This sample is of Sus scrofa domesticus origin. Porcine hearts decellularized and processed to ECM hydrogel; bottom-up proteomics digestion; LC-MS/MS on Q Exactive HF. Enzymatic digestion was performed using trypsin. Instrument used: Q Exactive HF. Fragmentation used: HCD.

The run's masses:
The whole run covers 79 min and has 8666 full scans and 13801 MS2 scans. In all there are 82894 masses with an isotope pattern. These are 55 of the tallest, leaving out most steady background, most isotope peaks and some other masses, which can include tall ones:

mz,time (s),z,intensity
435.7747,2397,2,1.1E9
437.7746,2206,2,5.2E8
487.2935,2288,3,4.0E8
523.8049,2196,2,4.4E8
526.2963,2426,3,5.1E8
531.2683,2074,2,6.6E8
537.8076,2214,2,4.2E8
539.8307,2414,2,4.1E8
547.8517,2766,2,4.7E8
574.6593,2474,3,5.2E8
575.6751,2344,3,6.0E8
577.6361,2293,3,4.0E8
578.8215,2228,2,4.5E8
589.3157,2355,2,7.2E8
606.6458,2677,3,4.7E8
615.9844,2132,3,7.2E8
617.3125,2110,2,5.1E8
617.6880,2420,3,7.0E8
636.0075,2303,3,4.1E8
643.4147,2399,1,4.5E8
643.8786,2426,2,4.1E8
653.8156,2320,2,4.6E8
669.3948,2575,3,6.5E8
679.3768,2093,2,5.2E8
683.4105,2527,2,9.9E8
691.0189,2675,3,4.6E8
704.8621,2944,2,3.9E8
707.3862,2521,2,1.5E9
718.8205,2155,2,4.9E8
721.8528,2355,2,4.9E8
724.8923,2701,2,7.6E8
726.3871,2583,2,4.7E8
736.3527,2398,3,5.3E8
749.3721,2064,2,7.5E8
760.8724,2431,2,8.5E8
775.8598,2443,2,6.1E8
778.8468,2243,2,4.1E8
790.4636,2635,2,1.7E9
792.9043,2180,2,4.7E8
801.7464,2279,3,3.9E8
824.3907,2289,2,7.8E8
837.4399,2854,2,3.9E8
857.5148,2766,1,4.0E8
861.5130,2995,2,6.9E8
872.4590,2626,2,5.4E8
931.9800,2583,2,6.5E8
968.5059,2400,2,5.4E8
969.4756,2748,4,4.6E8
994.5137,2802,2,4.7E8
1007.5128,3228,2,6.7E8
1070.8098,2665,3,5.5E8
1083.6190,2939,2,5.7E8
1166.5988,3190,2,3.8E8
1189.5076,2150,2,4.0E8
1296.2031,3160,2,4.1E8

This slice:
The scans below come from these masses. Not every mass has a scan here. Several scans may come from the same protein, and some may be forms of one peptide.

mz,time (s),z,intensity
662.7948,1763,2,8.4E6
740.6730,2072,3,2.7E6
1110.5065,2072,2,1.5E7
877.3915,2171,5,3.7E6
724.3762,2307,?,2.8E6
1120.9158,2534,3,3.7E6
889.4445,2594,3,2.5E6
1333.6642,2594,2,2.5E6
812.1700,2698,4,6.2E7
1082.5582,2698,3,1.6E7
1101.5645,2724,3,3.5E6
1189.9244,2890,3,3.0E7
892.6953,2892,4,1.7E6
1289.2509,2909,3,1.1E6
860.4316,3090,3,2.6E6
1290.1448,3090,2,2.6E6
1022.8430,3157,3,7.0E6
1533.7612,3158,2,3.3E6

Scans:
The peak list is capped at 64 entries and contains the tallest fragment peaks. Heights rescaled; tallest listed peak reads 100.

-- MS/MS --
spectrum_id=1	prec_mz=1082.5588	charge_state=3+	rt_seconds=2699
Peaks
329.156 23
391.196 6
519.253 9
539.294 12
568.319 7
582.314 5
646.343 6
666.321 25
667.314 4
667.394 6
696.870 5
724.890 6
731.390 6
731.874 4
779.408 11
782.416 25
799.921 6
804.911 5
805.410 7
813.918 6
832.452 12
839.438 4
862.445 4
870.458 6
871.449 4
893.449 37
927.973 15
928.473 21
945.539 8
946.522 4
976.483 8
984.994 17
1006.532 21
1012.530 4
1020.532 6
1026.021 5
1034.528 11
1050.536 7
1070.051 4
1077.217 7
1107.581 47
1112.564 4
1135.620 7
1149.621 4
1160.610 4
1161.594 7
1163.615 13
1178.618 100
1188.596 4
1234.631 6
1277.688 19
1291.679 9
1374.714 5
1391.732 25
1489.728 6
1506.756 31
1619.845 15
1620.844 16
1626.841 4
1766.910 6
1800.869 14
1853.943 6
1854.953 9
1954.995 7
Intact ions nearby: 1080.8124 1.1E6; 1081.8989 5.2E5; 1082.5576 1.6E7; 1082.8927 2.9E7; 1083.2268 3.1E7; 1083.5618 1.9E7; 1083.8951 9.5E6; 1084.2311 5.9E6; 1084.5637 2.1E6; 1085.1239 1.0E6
Fragment ions:
* 391.196 = y3 +TDR
* 519.253 = y4 +Q
* 666.321 = y5 +F
* 779.408 = y6 +I
* 893.449 = y7 +N
* 1006.532 = y8 +L
* 1107.581 = y9 +T
* 1178.618 = y10 +A
* 1277.688 = y11 +V
* 1391.732 = y12 +N
* 1506.756 = y13 +D
* 1619.845 = y14 +L
* 1766.910 = y15 +F
* 1853.943 = y16 +S
* 1954.995 = y17 +T
* 329.156 = b3 +DGR
* 539.294 = b5 +PL
* 667.394 = b6 +K
* 782.416 = b7 +D
* 839.438 = b8 +G
* 1050.536 = b10 +PN
* 1163.615 = b11 +I
* 582.314 = b11^2
* 1291.679 = b12 +Q
* 646.343 = b12^2
* 696.870 = b13^2 +T
* 1626.841 = b15 +SF
* 813.918 = b15^2
* 870.458 = b16^2 +L
* 1854.953 = b17 +D
* 927.973 = b17^2
* 984.994 = b18^2 +N
* 1034.528 = b19^2 +V
* 1070.051 = b20^2 +A
* 1160.610 = y10-H2O
* 1161.594 = y10-NH3
* 1489.728 = y13-NH3
* 1374.714 = b13-H2O
* 731.874 = b14-NH3^2
* 804.911 = b15-H2O^2
* 805.410 = b15-NH3^2
* 976.483 = b18-NH3^2
* 1026.021 = b19-NH3^2
* 1135.620 = a11
* 928.473 = b17^2 isotope
* 1620.844 = y14 isotope
Likeliest peptide: DGRPLKDGPNIQTSFLDNVATLNIFQTDR, probability 99%

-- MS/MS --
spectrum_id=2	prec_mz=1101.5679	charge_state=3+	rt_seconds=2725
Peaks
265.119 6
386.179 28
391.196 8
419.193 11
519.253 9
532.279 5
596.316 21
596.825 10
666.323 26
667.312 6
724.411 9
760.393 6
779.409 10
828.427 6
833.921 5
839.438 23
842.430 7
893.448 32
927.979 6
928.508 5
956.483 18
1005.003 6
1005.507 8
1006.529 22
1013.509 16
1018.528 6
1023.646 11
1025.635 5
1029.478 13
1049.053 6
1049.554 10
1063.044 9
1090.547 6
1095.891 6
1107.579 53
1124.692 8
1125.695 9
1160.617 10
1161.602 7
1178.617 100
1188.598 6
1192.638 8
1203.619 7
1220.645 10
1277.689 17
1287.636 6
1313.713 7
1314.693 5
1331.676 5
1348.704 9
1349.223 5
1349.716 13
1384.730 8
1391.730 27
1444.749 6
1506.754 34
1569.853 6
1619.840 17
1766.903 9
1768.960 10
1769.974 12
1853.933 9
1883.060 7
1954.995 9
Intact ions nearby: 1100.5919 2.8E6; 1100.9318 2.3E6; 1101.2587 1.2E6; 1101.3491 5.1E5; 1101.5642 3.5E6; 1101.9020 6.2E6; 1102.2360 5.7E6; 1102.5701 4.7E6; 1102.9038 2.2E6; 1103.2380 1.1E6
Against scan 1, the neutral mass is about 57.03 Da heavier. Shared peaks include scan 1's y10, y11, y12, y13, y14, y15, y16 and y17. Moved by the same mass: that scan's b3 to 386.179, b5 to 596.316, b6 to 724.411, b7 to 839.438, b11 to 1220.645.
Fragment ions:
* 391.196 = y3 +TDR
* 519.253 = y4 +Q
* 666.323 = y5 +F
* 779.409 = y6 +I
* 893.448 = y7 +N
* 1006.529 = y8 +L
* 1107.579 = y9 +T
* 1178.617 = y10 +A
* 1277.689 = y11 +V
* 1391.730 = y12 +N
* 1506.754 = y13 +D
* 1619.840 = y14 +L
* 1766.903 = y15 +F
* 1853.933 = y16 +S
* 1954.995 = y17 +T
* 386.179 = b3 +(+57.02)-DGR
* 596.316 = b5 +PL
* 724.411 = b6 +K
* 839.438 = b7 +D
* 1220.645 = b11
* 1348.704 = b12 +Q
* 842.430 = b15^2 +TSF
* 956.483 = b17^2 +LD
* 1013.509 = b18^2 +N
* 1063.044 = b19^2 +V
* 1160.617 = y10-H2O
* 1161.602 = y10-NH3
* 1203.619 = b11-NH3
* 1331.676 = b12-NH3
* 833.921 = b15-NH3^2
* 1005.003 = b18-NH3^2
* 1192.638 = a11
* 1095.891 = prec-NH3^3
* 1005.507 = b18-NH3^2 isotope
* 1349.716 = b12 isotope
Likeliest peptide: (+57.02)-DGRPLKDGPNIQTSFLDNVATLNIFQTDR, probability 75%

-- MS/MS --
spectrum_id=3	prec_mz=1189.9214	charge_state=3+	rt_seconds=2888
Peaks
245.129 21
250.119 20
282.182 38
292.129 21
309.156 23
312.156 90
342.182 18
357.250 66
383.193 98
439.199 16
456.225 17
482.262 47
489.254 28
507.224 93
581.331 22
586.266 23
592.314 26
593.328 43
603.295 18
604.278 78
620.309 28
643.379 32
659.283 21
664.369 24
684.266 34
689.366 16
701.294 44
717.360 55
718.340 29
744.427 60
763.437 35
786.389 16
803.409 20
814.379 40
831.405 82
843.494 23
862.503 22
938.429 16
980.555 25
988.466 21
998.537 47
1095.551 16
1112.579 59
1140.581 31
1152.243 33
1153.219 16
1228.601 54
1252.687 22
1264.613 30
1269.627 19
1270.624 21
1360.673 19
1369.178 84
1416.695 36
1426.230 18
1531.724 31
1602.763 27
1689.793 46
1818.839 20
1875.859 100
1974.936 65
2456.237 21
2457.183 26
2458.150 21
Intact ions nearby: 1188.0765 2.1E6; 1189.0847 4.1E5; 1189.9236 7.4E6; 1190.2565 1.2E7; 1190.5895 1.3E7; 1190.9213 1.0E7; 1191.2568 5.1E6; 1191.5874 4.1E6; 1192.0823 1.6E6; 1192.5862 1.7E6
Fragment ions:
* 357.250 = y3 +PIK
* 643.379 = y6 +GTQ
* 744.427 = y7 +T
* 843.494 = y8 +V
* 980.555 = y9 +H
* 1140.581 = y10 +C(+57.02)
* 1269.627 = y11 +E
* 1416.695 = y12 +F
* 1531.724 = y13 +D
* 1602.763 = y14 +A
* 1689.793 = y15 +S
* 1818.839 = y16 +E
* 1875.859 = y17 +G
* 938.429 = y17^2
* 1974.936 = y18 +V
* 1228.601 = y23^2
* 1369.178 = y26^2 +PLA
* 309.156 = b3 +NPP
* 456.225 = b4 +F
* 603.295 = b5 +F
* 831.405 = b7 +DI
* 1112.579 = b10 +PLA
* 1360.673 = y26-NH3^2
* 292.129 = b3-NH3
* 439.199 = b4-NH3
* 586.266 = b5-NH3
* 701.294 = b6-NH3
* 814.379 = b7-NH3
* 1095.551 = b10-NH3
* 803.409 = a7
* 245.129 = internal PF
* 282.182 = internal PLA
* 312.156 = internal PVD
* 342.182 = internal PPF
* 383.193 = internal APVD
* 482.262 = internal PVDAV
* 489.254 = internal PPFF
* 507.224 = internal PFFD
* 581.331 = internal PVDAVV
* 593.328 = internal PLAPVD
* 604.278 = internal PPFFD
* 620.309 = internal PFFDI
* 717.360 = internal PPFFDI
* 1270.624 = y11 isotope
Likeliest peptide: NPPFFDIPLAPVDAVVGESADFEC(+57.02)HVTGTQPIK, probability 99%

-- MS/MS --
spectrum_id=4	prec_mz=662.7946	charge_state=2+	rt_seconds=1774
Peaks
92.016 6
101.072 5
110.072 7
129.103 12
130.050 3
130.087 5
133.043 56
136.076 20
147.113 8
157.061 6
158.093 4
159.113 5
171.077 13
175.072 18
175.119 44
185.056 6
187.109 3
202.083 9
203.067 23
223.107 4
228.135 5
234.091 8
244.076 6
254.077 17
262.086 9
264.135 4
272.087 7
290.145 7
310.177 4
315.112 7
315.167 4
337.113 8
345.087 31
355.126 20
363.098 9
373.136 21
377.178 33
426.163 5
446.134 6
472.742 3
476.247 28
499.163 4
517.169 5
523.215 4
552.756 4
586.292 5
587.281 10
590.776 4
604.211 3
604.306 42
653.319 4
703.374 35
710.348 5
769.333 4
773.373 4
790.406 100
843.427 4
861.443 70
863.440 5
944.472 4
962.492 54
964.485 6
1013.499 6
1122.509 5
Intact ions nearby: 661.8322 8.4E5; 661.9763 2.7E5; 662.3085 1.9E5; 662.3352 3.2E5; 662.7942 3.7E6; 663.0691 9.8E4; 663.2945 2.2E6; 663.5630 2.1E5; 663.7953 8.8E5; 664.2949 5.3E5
Fragment ions:
* 175.119 = y1 +R
* 290.145 = y2 +D
* 377.178 = y3 +S
* 476.247 = y4 +V
* 604.306 = y5 +Q
* 703.374 = y6 +V
* 790.406 = y7 +S
* 861.443 = y8 +A
* 962.492 = y9 +T
* 203.067 = b2 +DS
* 363.098 = b3 +C(+57.02)
* 158.093 = y1-NH3
* 586.292 = y5-H2O
* 587.281 = y5-NH3
* 773.373 = y7-NH3
* 843.427 = y8-H2O
* 944.472 = y9-H2O
* 472.742 = y9-H2O^2
* 552.756 = y10-H2O^2
* 185.056 = b2-H2O
* 345.087 = b3-H2O
* 446.134 = b4-H2O
* 517.169 = b5-H2O
* 175.072 = a2
* 159.113 = internal SV-CO
* 187.109 = internal SV
* 228.135 = internal VQ
* 234.091 = internal C(+57.02)T-CO
* 244.076 = internal C(+57.02)T-H2O
* 262.086 = internal C(+57.02)T
* 315.167 = internal SVQ
* 101.072 = imm. Q
* 133.043 = imm. C(cam)
Likeliest peptide: DSC(+57.02)TASVQVSDR, probability 99%

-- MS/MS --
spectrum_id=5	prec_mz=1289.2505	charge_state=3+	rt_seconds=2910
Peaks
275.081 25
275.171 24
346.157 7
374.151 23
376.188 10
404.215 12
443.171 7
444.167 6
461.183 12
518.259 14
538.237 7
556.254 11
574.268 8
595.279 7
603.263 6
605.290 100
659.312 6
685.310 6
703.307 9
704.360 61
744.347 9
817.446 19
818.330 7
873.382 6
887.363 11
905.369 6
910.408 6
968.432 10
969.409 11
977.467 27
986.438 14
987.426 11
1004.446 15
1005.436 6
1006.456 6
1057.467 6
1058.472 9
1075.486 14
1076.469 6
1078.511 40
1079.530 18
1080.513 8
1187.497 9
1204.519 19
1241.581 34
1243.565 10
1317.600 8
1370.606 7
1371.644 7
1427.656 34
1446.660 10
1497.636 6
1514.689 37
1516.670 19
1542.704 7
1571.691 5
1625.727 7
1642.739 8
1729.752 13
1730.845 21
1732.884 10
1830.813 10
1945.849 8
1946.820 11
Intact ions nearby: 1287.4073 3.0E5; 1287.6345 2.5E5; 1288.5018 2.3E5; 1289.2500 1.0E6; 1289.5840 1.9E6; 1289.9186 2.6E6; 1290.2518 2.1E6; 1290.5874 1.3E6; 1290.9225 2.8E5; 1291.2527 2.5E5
Fragment ions:
* 275.171 = y3 +AGK
* 404.215 = y4 +E
* 518.259 = y5 +N
* 605.290 = y6 +S
* 704.360 = y7 +V
* 817.446 = y8 +I
* 977.467 = y9 +C(+57.02)
* 1078.511 = y10 +T
* 1241.581 = y11 +Y
* 1370.606 = y12 +E
* 1427.656 = y13 +G
* 1514.689 = y14 +S
* 1642.739 = y15 +Q
* 1729.752 = y16 +S
* 1830.813 = y17 +T
* 1945.849 = y18 +D
* 275.081 = b2 +C(+57.02)N
* 374.151 = b3 +V
* 461.183 = b4 +S
* 574.268 = b5 +L
* 703.307 = b6 +E
* 818.330 = b7 +D
* 905.369 = b8 +S
* 1004.446 = b9 +V
* 1075.486 = b10 +A
* 1204.519 = b11 +E
* 1317.600 = b12 +L
* 1446.660 = b13 +E
* 1497.636 = y14-NH3
* 1625.727 = y15-NH3
* 443.171 = b4-H2O
* 556.254 = b5-H2O
* 685.310 = b6-H2O
* 887.363 = b8-H2O
* 986.438 = b9-H2O
* 987.426 = b9-NH3
* 1057.467 = b10-H2O
* 1187.497 = b11-NH3
* 1542.704 = b14-NH3
* 346.157 = a3
* 376.188 = internal LFD
* 538.237 = internal YTC(+57.02)I
Likeliest peptide: C(+57.02)NVSLEDSVAELELFDVDTSQSGEYTC(+57.02)IVSNEAGK, probability 99%

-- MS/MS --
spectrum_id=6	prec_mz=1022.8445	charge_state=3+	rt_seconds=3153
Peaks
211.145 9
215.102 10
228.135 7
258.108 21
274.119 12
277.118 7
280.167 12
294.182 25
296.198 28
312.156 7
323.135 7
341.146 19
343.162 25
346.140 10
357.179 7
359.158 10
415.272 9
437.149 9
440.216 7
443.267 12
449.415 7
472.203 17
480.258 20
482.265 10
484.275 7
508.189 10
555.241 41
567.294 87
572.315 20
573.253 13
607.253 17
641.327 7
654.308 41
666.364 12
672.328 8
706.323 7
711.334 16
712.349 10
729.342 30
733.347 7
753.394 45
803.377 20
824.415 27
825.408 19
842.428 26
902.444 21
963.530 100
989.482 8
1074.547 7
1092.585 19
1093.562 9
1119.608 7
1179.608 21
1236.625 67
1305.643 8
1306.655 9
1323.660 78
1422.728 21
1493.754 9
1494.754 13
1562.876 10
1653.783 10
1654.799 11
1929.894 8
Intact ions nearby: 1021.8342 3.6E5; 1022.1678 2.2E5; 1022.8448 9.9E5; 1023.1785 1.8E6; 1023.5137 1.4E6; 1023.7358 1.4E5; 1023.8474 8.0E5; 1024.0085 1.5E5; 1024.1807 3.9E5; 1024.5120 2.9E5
Fragment ions:
* 294.182 = y2 +FK
* 480.258 = y3 +W
* 567.294 = y4 +S
* 666.364 = y5 +V
* 753.394 = y6 +S
* 963.530 = y8 +PI
* 482.265 = y8^2
* 1092.585 = y9 +E
* 1179.608 = y10 +S
* 1236.625 = y11 +G
* 1323.660 = y12 +S
* 1422.728 = y13 +V
* 1493.754 = y14 +A
* 1653.783 = y15 +C(+57.02)
* 1929.894 = y17 +FE
* 215.102 = b2 +DV
* 343.162 = b3 +Q
* 472.203 = b4 +E
* 573.253 = b5 +T
* 672.328 = b6 +V
* 729.342 = b7 +G
* 842.428 = b8 +L
* 1074.547 = y9-H2O
* 1305.643 = y12-H2O
* 555.241 = b5-H2O
* 654.308 = b6-H2O
* 711.334 = b7-H2O
* 824.415 = b8-H2O
* 825.408 = b8-NH3
* 1119.608 = b11-H2O
* 211.145 = internal LP
* 228.135 = internal VQ
* 258.108 = internal QE
* 274.119 = internal SW
* 277.118 = internal FE
* 296.198 = internal PVV
* 341.146 = internal QET-H2O
* 357.179 = internal VQE
* 359.158 = internal QET
* 437.149 = internal FEC(+57.02)
* 443.267 = internal PVVF
* 484.275 = internal PISVS
* 508.189 = internal FEC(+57.02)A
* 1306.655 = y12-H2O isotope
* 1494.754 = y14 isotope
* 1654.799 = y15 isotope
Likeliest peptide: DVQETVGLPVVFEC(+57.02)AVSGSEPISVSWFK, probability 99%

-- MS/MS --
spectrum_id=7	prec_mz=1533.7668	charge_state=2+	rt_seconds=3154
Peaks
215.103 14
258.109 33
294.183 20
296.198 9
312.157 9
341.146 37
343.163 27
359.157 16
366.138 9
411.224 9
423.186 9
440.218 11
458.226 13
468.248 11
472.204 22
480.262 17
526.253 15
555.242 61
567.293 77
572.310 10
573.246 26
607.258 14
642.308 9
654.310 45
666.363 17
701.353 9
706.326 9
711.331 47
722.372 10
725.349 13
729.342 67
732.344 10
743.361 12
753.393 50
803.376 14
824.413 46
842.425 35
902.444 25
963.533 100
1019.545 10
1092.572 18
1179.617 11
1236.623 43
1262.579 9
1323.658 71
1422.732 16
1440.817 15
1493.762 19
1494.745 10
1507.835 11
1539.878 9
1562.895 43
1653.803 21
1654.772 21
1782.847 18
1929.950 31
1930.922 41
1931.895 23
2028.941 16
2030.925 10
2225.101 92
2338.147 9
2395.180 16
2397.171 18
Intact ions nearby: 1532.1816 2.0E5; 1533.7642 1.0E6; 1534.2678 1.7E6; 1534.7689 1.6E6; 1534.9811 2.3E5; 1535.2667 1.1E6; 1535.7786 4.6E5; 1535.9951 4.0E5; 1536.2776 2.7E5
The same neutral mass as scan 6, in a different charge state and at about the same time. The peaks in common include that scan's y8, y9, y10, y11, y12, y13, y14 and y15.
Fragment ions:
* 294.183 = y2 +FK
* 480.262 = y3 +W
* 567.293 = y4 +S
* 666.363 = y5 +V
* 753.393 = y6 +S
* 963.533 = y8 +PI
* 1092.572 = y9 +E
* 1179.617 = y10 +S
* 1236.623 = y11 +G
* 1323.658 = y12 +S
* 1422.732 = y13 +V
* 1493.762 = y14 +A
* 1653.803 = y15 +C(+57.02)
* 1782.847 = y16 +E
* 2225.101 = y20
* 2338.147 = y21 +L
* 2395.180 = y22 +G
* 215.103 = b2 +DV
* 343.163 = b3 +Q
* 472.204 = b4 +E
* 573.246 = b5 +T
* 729.342 = b7 +VG
* 842.425 = b8 +L
* 555.242 = b5-H2O
* 654.310 = b6-H2O
* 711.331 = b7-H2O
* 824.413 = b8-H2O
* 258.109 = internal QE
* 296.198 = internal PVV
* 341.146 = internal QET-H2O
* 359.157 = internal QET
* 458.226 = internal VQET
* 572.310 = internal PVVFE
* 732.344 = internal PVVFEC(+57.02)
Likeliest peptide: DVQETVGLPVVFEC(+57.02)AVSGSEPISVSWFK, probability 99%

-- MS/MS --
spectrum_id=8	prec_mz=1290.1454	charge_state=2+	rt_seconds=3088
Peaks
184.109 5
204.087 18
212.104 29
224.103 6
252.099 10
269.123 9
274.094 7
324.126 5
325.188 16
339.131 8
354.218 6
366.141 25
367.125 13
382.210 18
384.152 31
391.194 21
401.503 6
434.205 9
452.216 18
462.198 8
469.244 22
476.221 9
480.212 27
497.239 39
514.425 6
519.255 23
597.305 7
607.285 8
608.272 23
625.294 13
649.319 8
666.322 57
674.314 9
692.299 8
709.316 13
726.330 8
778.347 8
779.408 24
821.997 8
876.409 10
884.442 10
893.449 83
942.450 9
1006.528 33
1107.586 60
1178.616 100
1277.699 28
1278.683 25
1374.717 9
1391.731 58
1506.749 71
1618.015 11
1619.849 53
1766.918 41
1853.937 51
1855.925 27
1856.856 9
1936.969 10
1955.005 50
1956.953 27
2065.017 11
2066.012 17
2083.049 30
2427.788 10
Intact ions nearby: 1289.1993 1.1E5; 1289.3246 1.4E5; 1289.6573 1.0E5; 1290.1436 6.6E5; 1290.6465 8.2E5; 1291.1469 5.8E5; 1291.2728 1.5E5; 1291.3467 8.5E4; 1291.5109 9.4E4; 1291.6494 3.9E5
Against scan 1, the neutral mass is about 666.38 Da lighter. The peaks in common include scan 1's y10, y11, y12, y13, y14, y15, y16 and y17. Moved by the same mass: scan 1's b10 to 384.152 (b4 here), b11 to 497.239 (b5 here), b12 to 625.294 (b6 here).
Fragment ions:
* 391.194 = y3 +TDR
* 519.255 = y4 +Q
* 666.322 = y5 +F
* 779.408 = y6 +I
* 893.449 = y7 +N
* 1006.528 = y8 +L
* 1107.586 = y9 +T
* 1178.616 = y10 +A
* 1277.699 = y11 +V
* 1391.731 = y12 +N
* 1506.749 = y13 +D
* 1619.849 = y14 +L
* 1766.918 = y15 +F
* 1853.937 = y16 +S
* 1955.005 = y17 +T
* 2083.049 = y18 +Q
* 384.152 = b4
* 497.239 = b5 +I
* 625.294 = b6 +Q
* 726.330 = b7 +T
* 876.409 = y7-NH3
* 1374.717 = y12-NH3
* 1936.969 = y17-H2O
* 2065.017 = y18-H2O
* 2066.012 = y18-NH3
* 252.099 = b3-H2O
* 366.141 = b4-H2O
* 367.125 = b4-NH3
* 480.212 = b5-NH3
* 607.285 = b6-H2O
* 608.272 = b6-NH3
* 709.316 = b7-NH3
* 942.450 = b9-H2O
* 469.244 = a5
* 597.305 = a6
* 184.109 = internal PN-CO
* 212.104 = internal PN
* 269.123 = internal GPN
* 325.188 = internal PNI
* 382.210 = internal GPNI
Likeliest peptide: DGPNIQTSFLDNVATLNIFQTDR, probability 99%

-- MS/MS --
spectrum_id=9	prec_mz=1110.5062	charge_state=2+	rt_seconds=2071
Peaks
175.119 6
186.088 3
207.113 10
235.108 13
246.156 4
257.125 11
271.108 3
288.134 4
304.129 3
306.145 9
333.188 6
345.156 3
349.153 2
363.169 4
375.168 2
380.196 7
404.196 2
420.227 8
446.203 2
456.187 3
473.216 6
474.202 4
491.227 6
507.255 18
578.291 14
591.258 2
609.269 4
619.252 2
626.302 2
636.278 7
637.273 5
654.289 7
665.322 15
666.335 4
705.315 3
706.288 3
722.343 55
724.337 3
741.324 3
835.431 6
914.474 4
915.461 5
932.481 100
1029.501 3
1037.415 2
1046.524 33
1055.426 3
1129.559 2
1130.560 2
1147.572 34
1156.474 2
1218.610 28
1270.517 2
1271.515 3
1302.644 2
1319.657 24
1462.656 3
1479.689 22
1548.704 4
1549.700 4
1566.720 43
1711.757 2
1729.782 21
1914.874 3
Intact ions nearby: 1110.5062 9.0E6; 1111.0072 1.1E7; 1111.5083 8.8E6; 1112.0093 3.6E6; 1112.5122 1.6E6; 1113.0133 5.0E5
Fragment ions:
* 175.119 = y1 +R
* 246.156 = y2 +A
* 333.188 = y3 +S
* 507.255 = y5 +SS
* 578.291 = y6 +A
* 665.322 = y7 +S
* 722.343 = y8 +G
* 835.431 = y9 +I
* 932.481 = y10 +P
* 1046.524 = y11 +N
* 1147.572 = y12 +T
* 1218.610 = y13 +A
* 1319.657 = y14 +T
* 1479.689 = y15 +C(+57.02)
* 1566.720 = y16 +S
* 1729.782 = y17 +Y
* 1914.874 = y19 +GQ
* 235.108 = b2 +SF
* 306.145 = b3 +A
* 363.169 = b4 +G
* 491.227 = b5 +Q
* 654.289 = b6 +Y
* 741.324 = b7 +S
* 705.315 = y8-NH3
* 914.474 = y10-H2O
* 915.461 = y10-NH3
* 1029.501 = y11-NH3
* 1129.559 = y12-H2O
* 1462.656 = y15-NH3
* 1548.704 = y16-H2O
* 1549.700 = y16-NH3
* 288.134 = b3-H2O
* 345.156 = b4-H2O
* 473.216 = b5-H2O
* 474.202 = b5-NH3
* 636.278 = b6-H2O
* 1055.426 = b10-H2O
* 1156.474 = b11-H2O
* 1270.517 = b12-H2O
* 207.113 = a2
* 186.088 = internal GQ
* 257.125 = internal AGQ
* 349.153 = internal GQY
* 404.196 = internal FAGQ
* 1130.560 = y12-H2O isotope
* 1271.515 = b12-H2O isotope
Likeliest peptide: SFAGQYSC(+57.02)TATNPIGSASSSAR, probability 99%

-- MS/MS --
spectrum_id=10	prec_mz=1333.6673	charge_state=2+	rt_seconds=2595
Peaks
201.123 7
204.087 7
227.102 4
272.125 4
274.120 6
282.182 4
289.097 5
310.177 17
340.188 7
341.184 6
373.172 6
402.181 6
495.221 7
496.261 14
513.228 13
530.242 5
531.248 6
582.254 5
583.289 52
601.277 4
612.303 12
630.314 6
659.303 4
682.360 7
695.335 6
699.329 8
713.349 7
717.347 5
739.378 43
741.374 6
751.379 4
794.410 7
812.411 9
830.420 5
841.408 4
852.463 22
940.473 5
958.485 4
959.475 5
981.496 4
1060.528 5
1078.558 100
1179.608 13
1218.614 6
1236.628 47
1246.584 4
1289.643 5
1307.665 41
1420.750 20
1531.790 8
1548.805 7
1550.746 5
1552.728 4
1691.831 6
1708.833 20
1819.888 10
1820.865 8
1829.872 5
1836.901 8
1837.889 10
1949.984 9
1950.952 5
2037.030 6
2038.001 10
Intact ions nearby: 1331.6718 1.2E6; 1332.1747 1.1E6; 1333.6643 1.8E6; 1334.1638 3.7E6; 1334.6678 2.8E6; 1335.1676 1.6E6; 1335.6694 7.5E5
Fragment ions:
* 310.177 = y2 +YK
* 496.261 = y3 +W
* 583.289 = y4 +S
* 682.360 = y5 +V
* 739.378 = y6 +G
* 852.463 = y7 +I
* 1078.558 = y9 +PE
* 1179.608 = y10 +T
* 1236.628 = y11 +G
* 1307.665 = y12 +A
* 1420.750 = y13 +L
* 1548.805 = y14 +Q
* 1708.833 = y15 +C(+57.02)
* 1836.901 = y16 +Q
* 1949.984 = y17 +L
* 2037.030 = y18 +S
* 201.123 = b2 +VT
* 630.314 = b7
* 717.347 = b8 +S
* 830.420 = b9 +L
* 958.485 = b10 +Q
* 1246.584 = b12 +C(+57.02)Q
* 1218.614 = y11-H2O
* 1531.790 = y14-NH3
* 1819.888 = y16-NH3
* 282.182 = b3-H2O
* 612.303 = b7-H2O
* 699.329 = b8-H2O
* 812.411 = b9-H2O
* 940.473 = b10-H2O
* 227.102 = internal PE
* 272.125 = internal VGD
* 274.120 = internal SW
* 289.097 = internal QC(+57.02)
* 340.188 = internal PEI
* 373.172 = internal TVGD
* 402.181 = internal LQC(+57.02)
* 530.242 = internal LQC(+57.02)Q
* 1837.889 = y16 isotope
Likeliest peptide: VTVGDSASLQC(+57.02)QLAGTPEIGVSWYK, probability 99%

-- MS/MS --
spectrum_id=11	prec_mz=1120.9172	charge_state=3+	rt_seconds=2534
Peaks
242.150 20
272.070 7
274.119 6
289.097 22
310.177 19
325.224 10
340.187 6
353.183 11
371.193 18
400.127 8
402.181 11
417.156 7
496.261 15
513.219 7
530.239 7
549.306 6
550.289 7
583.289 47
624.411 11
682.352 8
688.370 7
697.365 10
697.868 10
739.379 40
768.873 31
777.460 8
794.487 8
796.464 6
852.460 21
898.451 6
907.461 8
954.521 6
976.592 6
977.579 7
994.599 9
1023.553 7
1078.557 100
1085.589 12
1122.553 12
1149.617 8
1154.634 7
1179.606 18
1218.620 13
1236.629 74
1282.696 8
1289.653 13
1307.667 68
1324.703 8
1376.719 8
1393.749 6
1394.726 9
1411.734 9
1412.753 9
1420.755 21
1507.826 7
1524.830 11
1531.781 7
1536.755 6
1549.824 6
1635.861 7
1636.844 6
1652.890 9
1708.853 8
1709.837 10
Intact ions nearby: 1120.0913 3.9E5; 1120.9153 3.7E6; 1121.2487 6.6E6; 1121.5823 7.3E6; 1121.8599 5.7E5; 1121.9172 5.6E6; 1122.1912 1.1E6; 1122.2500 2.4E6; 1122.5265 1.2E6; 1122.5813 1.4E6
Against scan 10, the neutral mass is about 694.41 Da heavier. Recurring here: scan 10's y6, y7, y9, y10, y11, y12, y13 and y15. Shifted by that mass: that scan's b7 to 1324.703 (b13 here), b8 to 1411.734 (b14 here), b9 to 1524.830 (b15 here), b10 to 1652.890 (b16 here).
Fragment ions:
* 310.177 = y2 +YK
* 496.261 = y3 +W
* 583.289 = y4 +S
* 682.352 = y5 +V
* 739.379 = y6 +G
* 852.460 = y7 +I
* 1078.557 = y9 +PE
* 1179.606 = y10 +T
* 1236.629 = y11 +G
* 1307.667 = y12 +A
* 1420.755 = y13 +L
* 1708.853 = y15 +C(+57.02)Q
* 242.150 = b2 +QL
* 371.193 = b3 +E
* 794.487 = b7
* 994.599 = b9 +TV
* 1324.703 = b13
* 1411.734 = b14 +S
* 1524.830 = b15 +L
* 1652.890 = b16 +Q
* 1218.620 = y11-H2O
* 1289.653 = y12-H2O
* 1531.781 = y14-NH3
* 353.183 = b3-H2O
* 549.306 = b5-H2O
* 550.289 = b5-NH3
* 777.460 = b7-NH3
* 976.592 = b9-H2O
* 977.579 = b9-NH3
* 1149.617 = b11-NH3
* 1393.749 = b14-H2O
* 1394.726 = b14-NH3
* 697.365 = b14-H2O^2
* 697.868 = b14-NH3^2
* 1635.861 = b16-NH3
* 898.451 = b17-NH3^2
* 274.119 = internal SW
* 289.097 = internal QC(+57.02)
* 325.224 = internal PVK
* 340.187 = internal LEP
* 402.181 = internal LQC(+57.02)
* 417.156 = internal QC(+57.02)Q
* 530.239 = internal LQC(+57.02)Q
* 624.411 = internal PVKVTV
Likeliest peptide: QLEPVKVTVGDSASLQC(+57.02)QLAGTPEIGVSWYK, probability 99%

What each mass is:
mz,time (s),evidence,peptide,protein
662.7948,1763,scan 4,DSC(+57.02)TASVQVSDR,Titin (A0A480SN35)
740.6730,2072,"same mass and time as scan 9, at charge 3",SFAGQYSC(+57.02)TATNPIGSASSSAR,Titin (A0A480SN35)
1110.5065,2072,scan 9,SFAGQYSC(+57.02)TATNPIGSASSSAR,Titin (A0A480SN35)
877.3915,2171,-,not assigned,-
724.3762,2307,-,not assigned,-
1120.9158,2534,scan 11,QLEPVKVTVGDSASLQC(+57.02)QLAGTPEIGVSWYK,Titin (A0A480SN35)
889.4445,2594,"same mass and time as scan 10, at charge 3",VTVGDSASLQC(+57.02)QLAGTPEIGVSWYK,Titin (A0A480SN35)
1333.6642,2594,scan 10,VTVGDSASLQC(+57.02)QLAGTPEIGVSWYK,Titin (A0A480SN35)
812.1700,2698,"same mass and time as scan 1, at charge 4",DGRPLKDGPNIQTSFLDNVATLNIFQTDR,Titin (A0A480SN35)
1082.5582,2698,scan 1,DGRPLKDGPNIQTSFLDNVATLNIFQTDR,Titin (A0A480SN35)
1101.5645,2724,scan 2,(+57.02)-DGRPLKDGPNIQTSFLDNVATLNIFQTDR (uncertain),"Titin (A0A480SN35), if the peptide is right"
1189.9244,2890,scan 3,NPPFFDIPLAPVDAVVGESADFEC(+57.02)HVTGTQPIK,Titin (A0A480SN35)
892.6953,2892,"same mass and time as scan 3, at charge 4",NPPFFDIPLAPVDAVVGESADFEC(+57.02)HVTGTQPIK,Titin (A0A480SN35)
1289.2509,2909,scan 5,C(+57.02)NVSLEDSVAELELFDVDTSQSGEYTC(+57.02)IVSNEAGK,Titin (A0A480SN35)
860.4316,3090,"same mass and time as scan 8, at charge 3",DGPNIQTSFLDNVATLNIFQTDR,Titin (A0A480SN35)
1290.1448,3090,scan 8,DGPNIQTSFLDNVATLNIFQTDR,Titin (A0A480SN35)
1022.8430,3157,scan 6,DVQETVGLPVVFEC(+57.02)AVSGSEPISVSWFK,Titin (A0A480SN35)
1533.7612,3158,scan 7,DVQETVGLPVVFEC(+57.02)AVSGSEPISVSWFK,Titin (A0A480SN35)

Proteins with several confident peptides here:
- Scans 1, 3, 4, 5, 6, 7, 8, 9, 10 and 11: 9 peptides of Titin (A0A480SN35). These scans cover residues 3134-3145, 3288-3322, 3433-3463, 3532-3610 and 3618-3650 of its 28113 residues. Scan 2 may belong here too.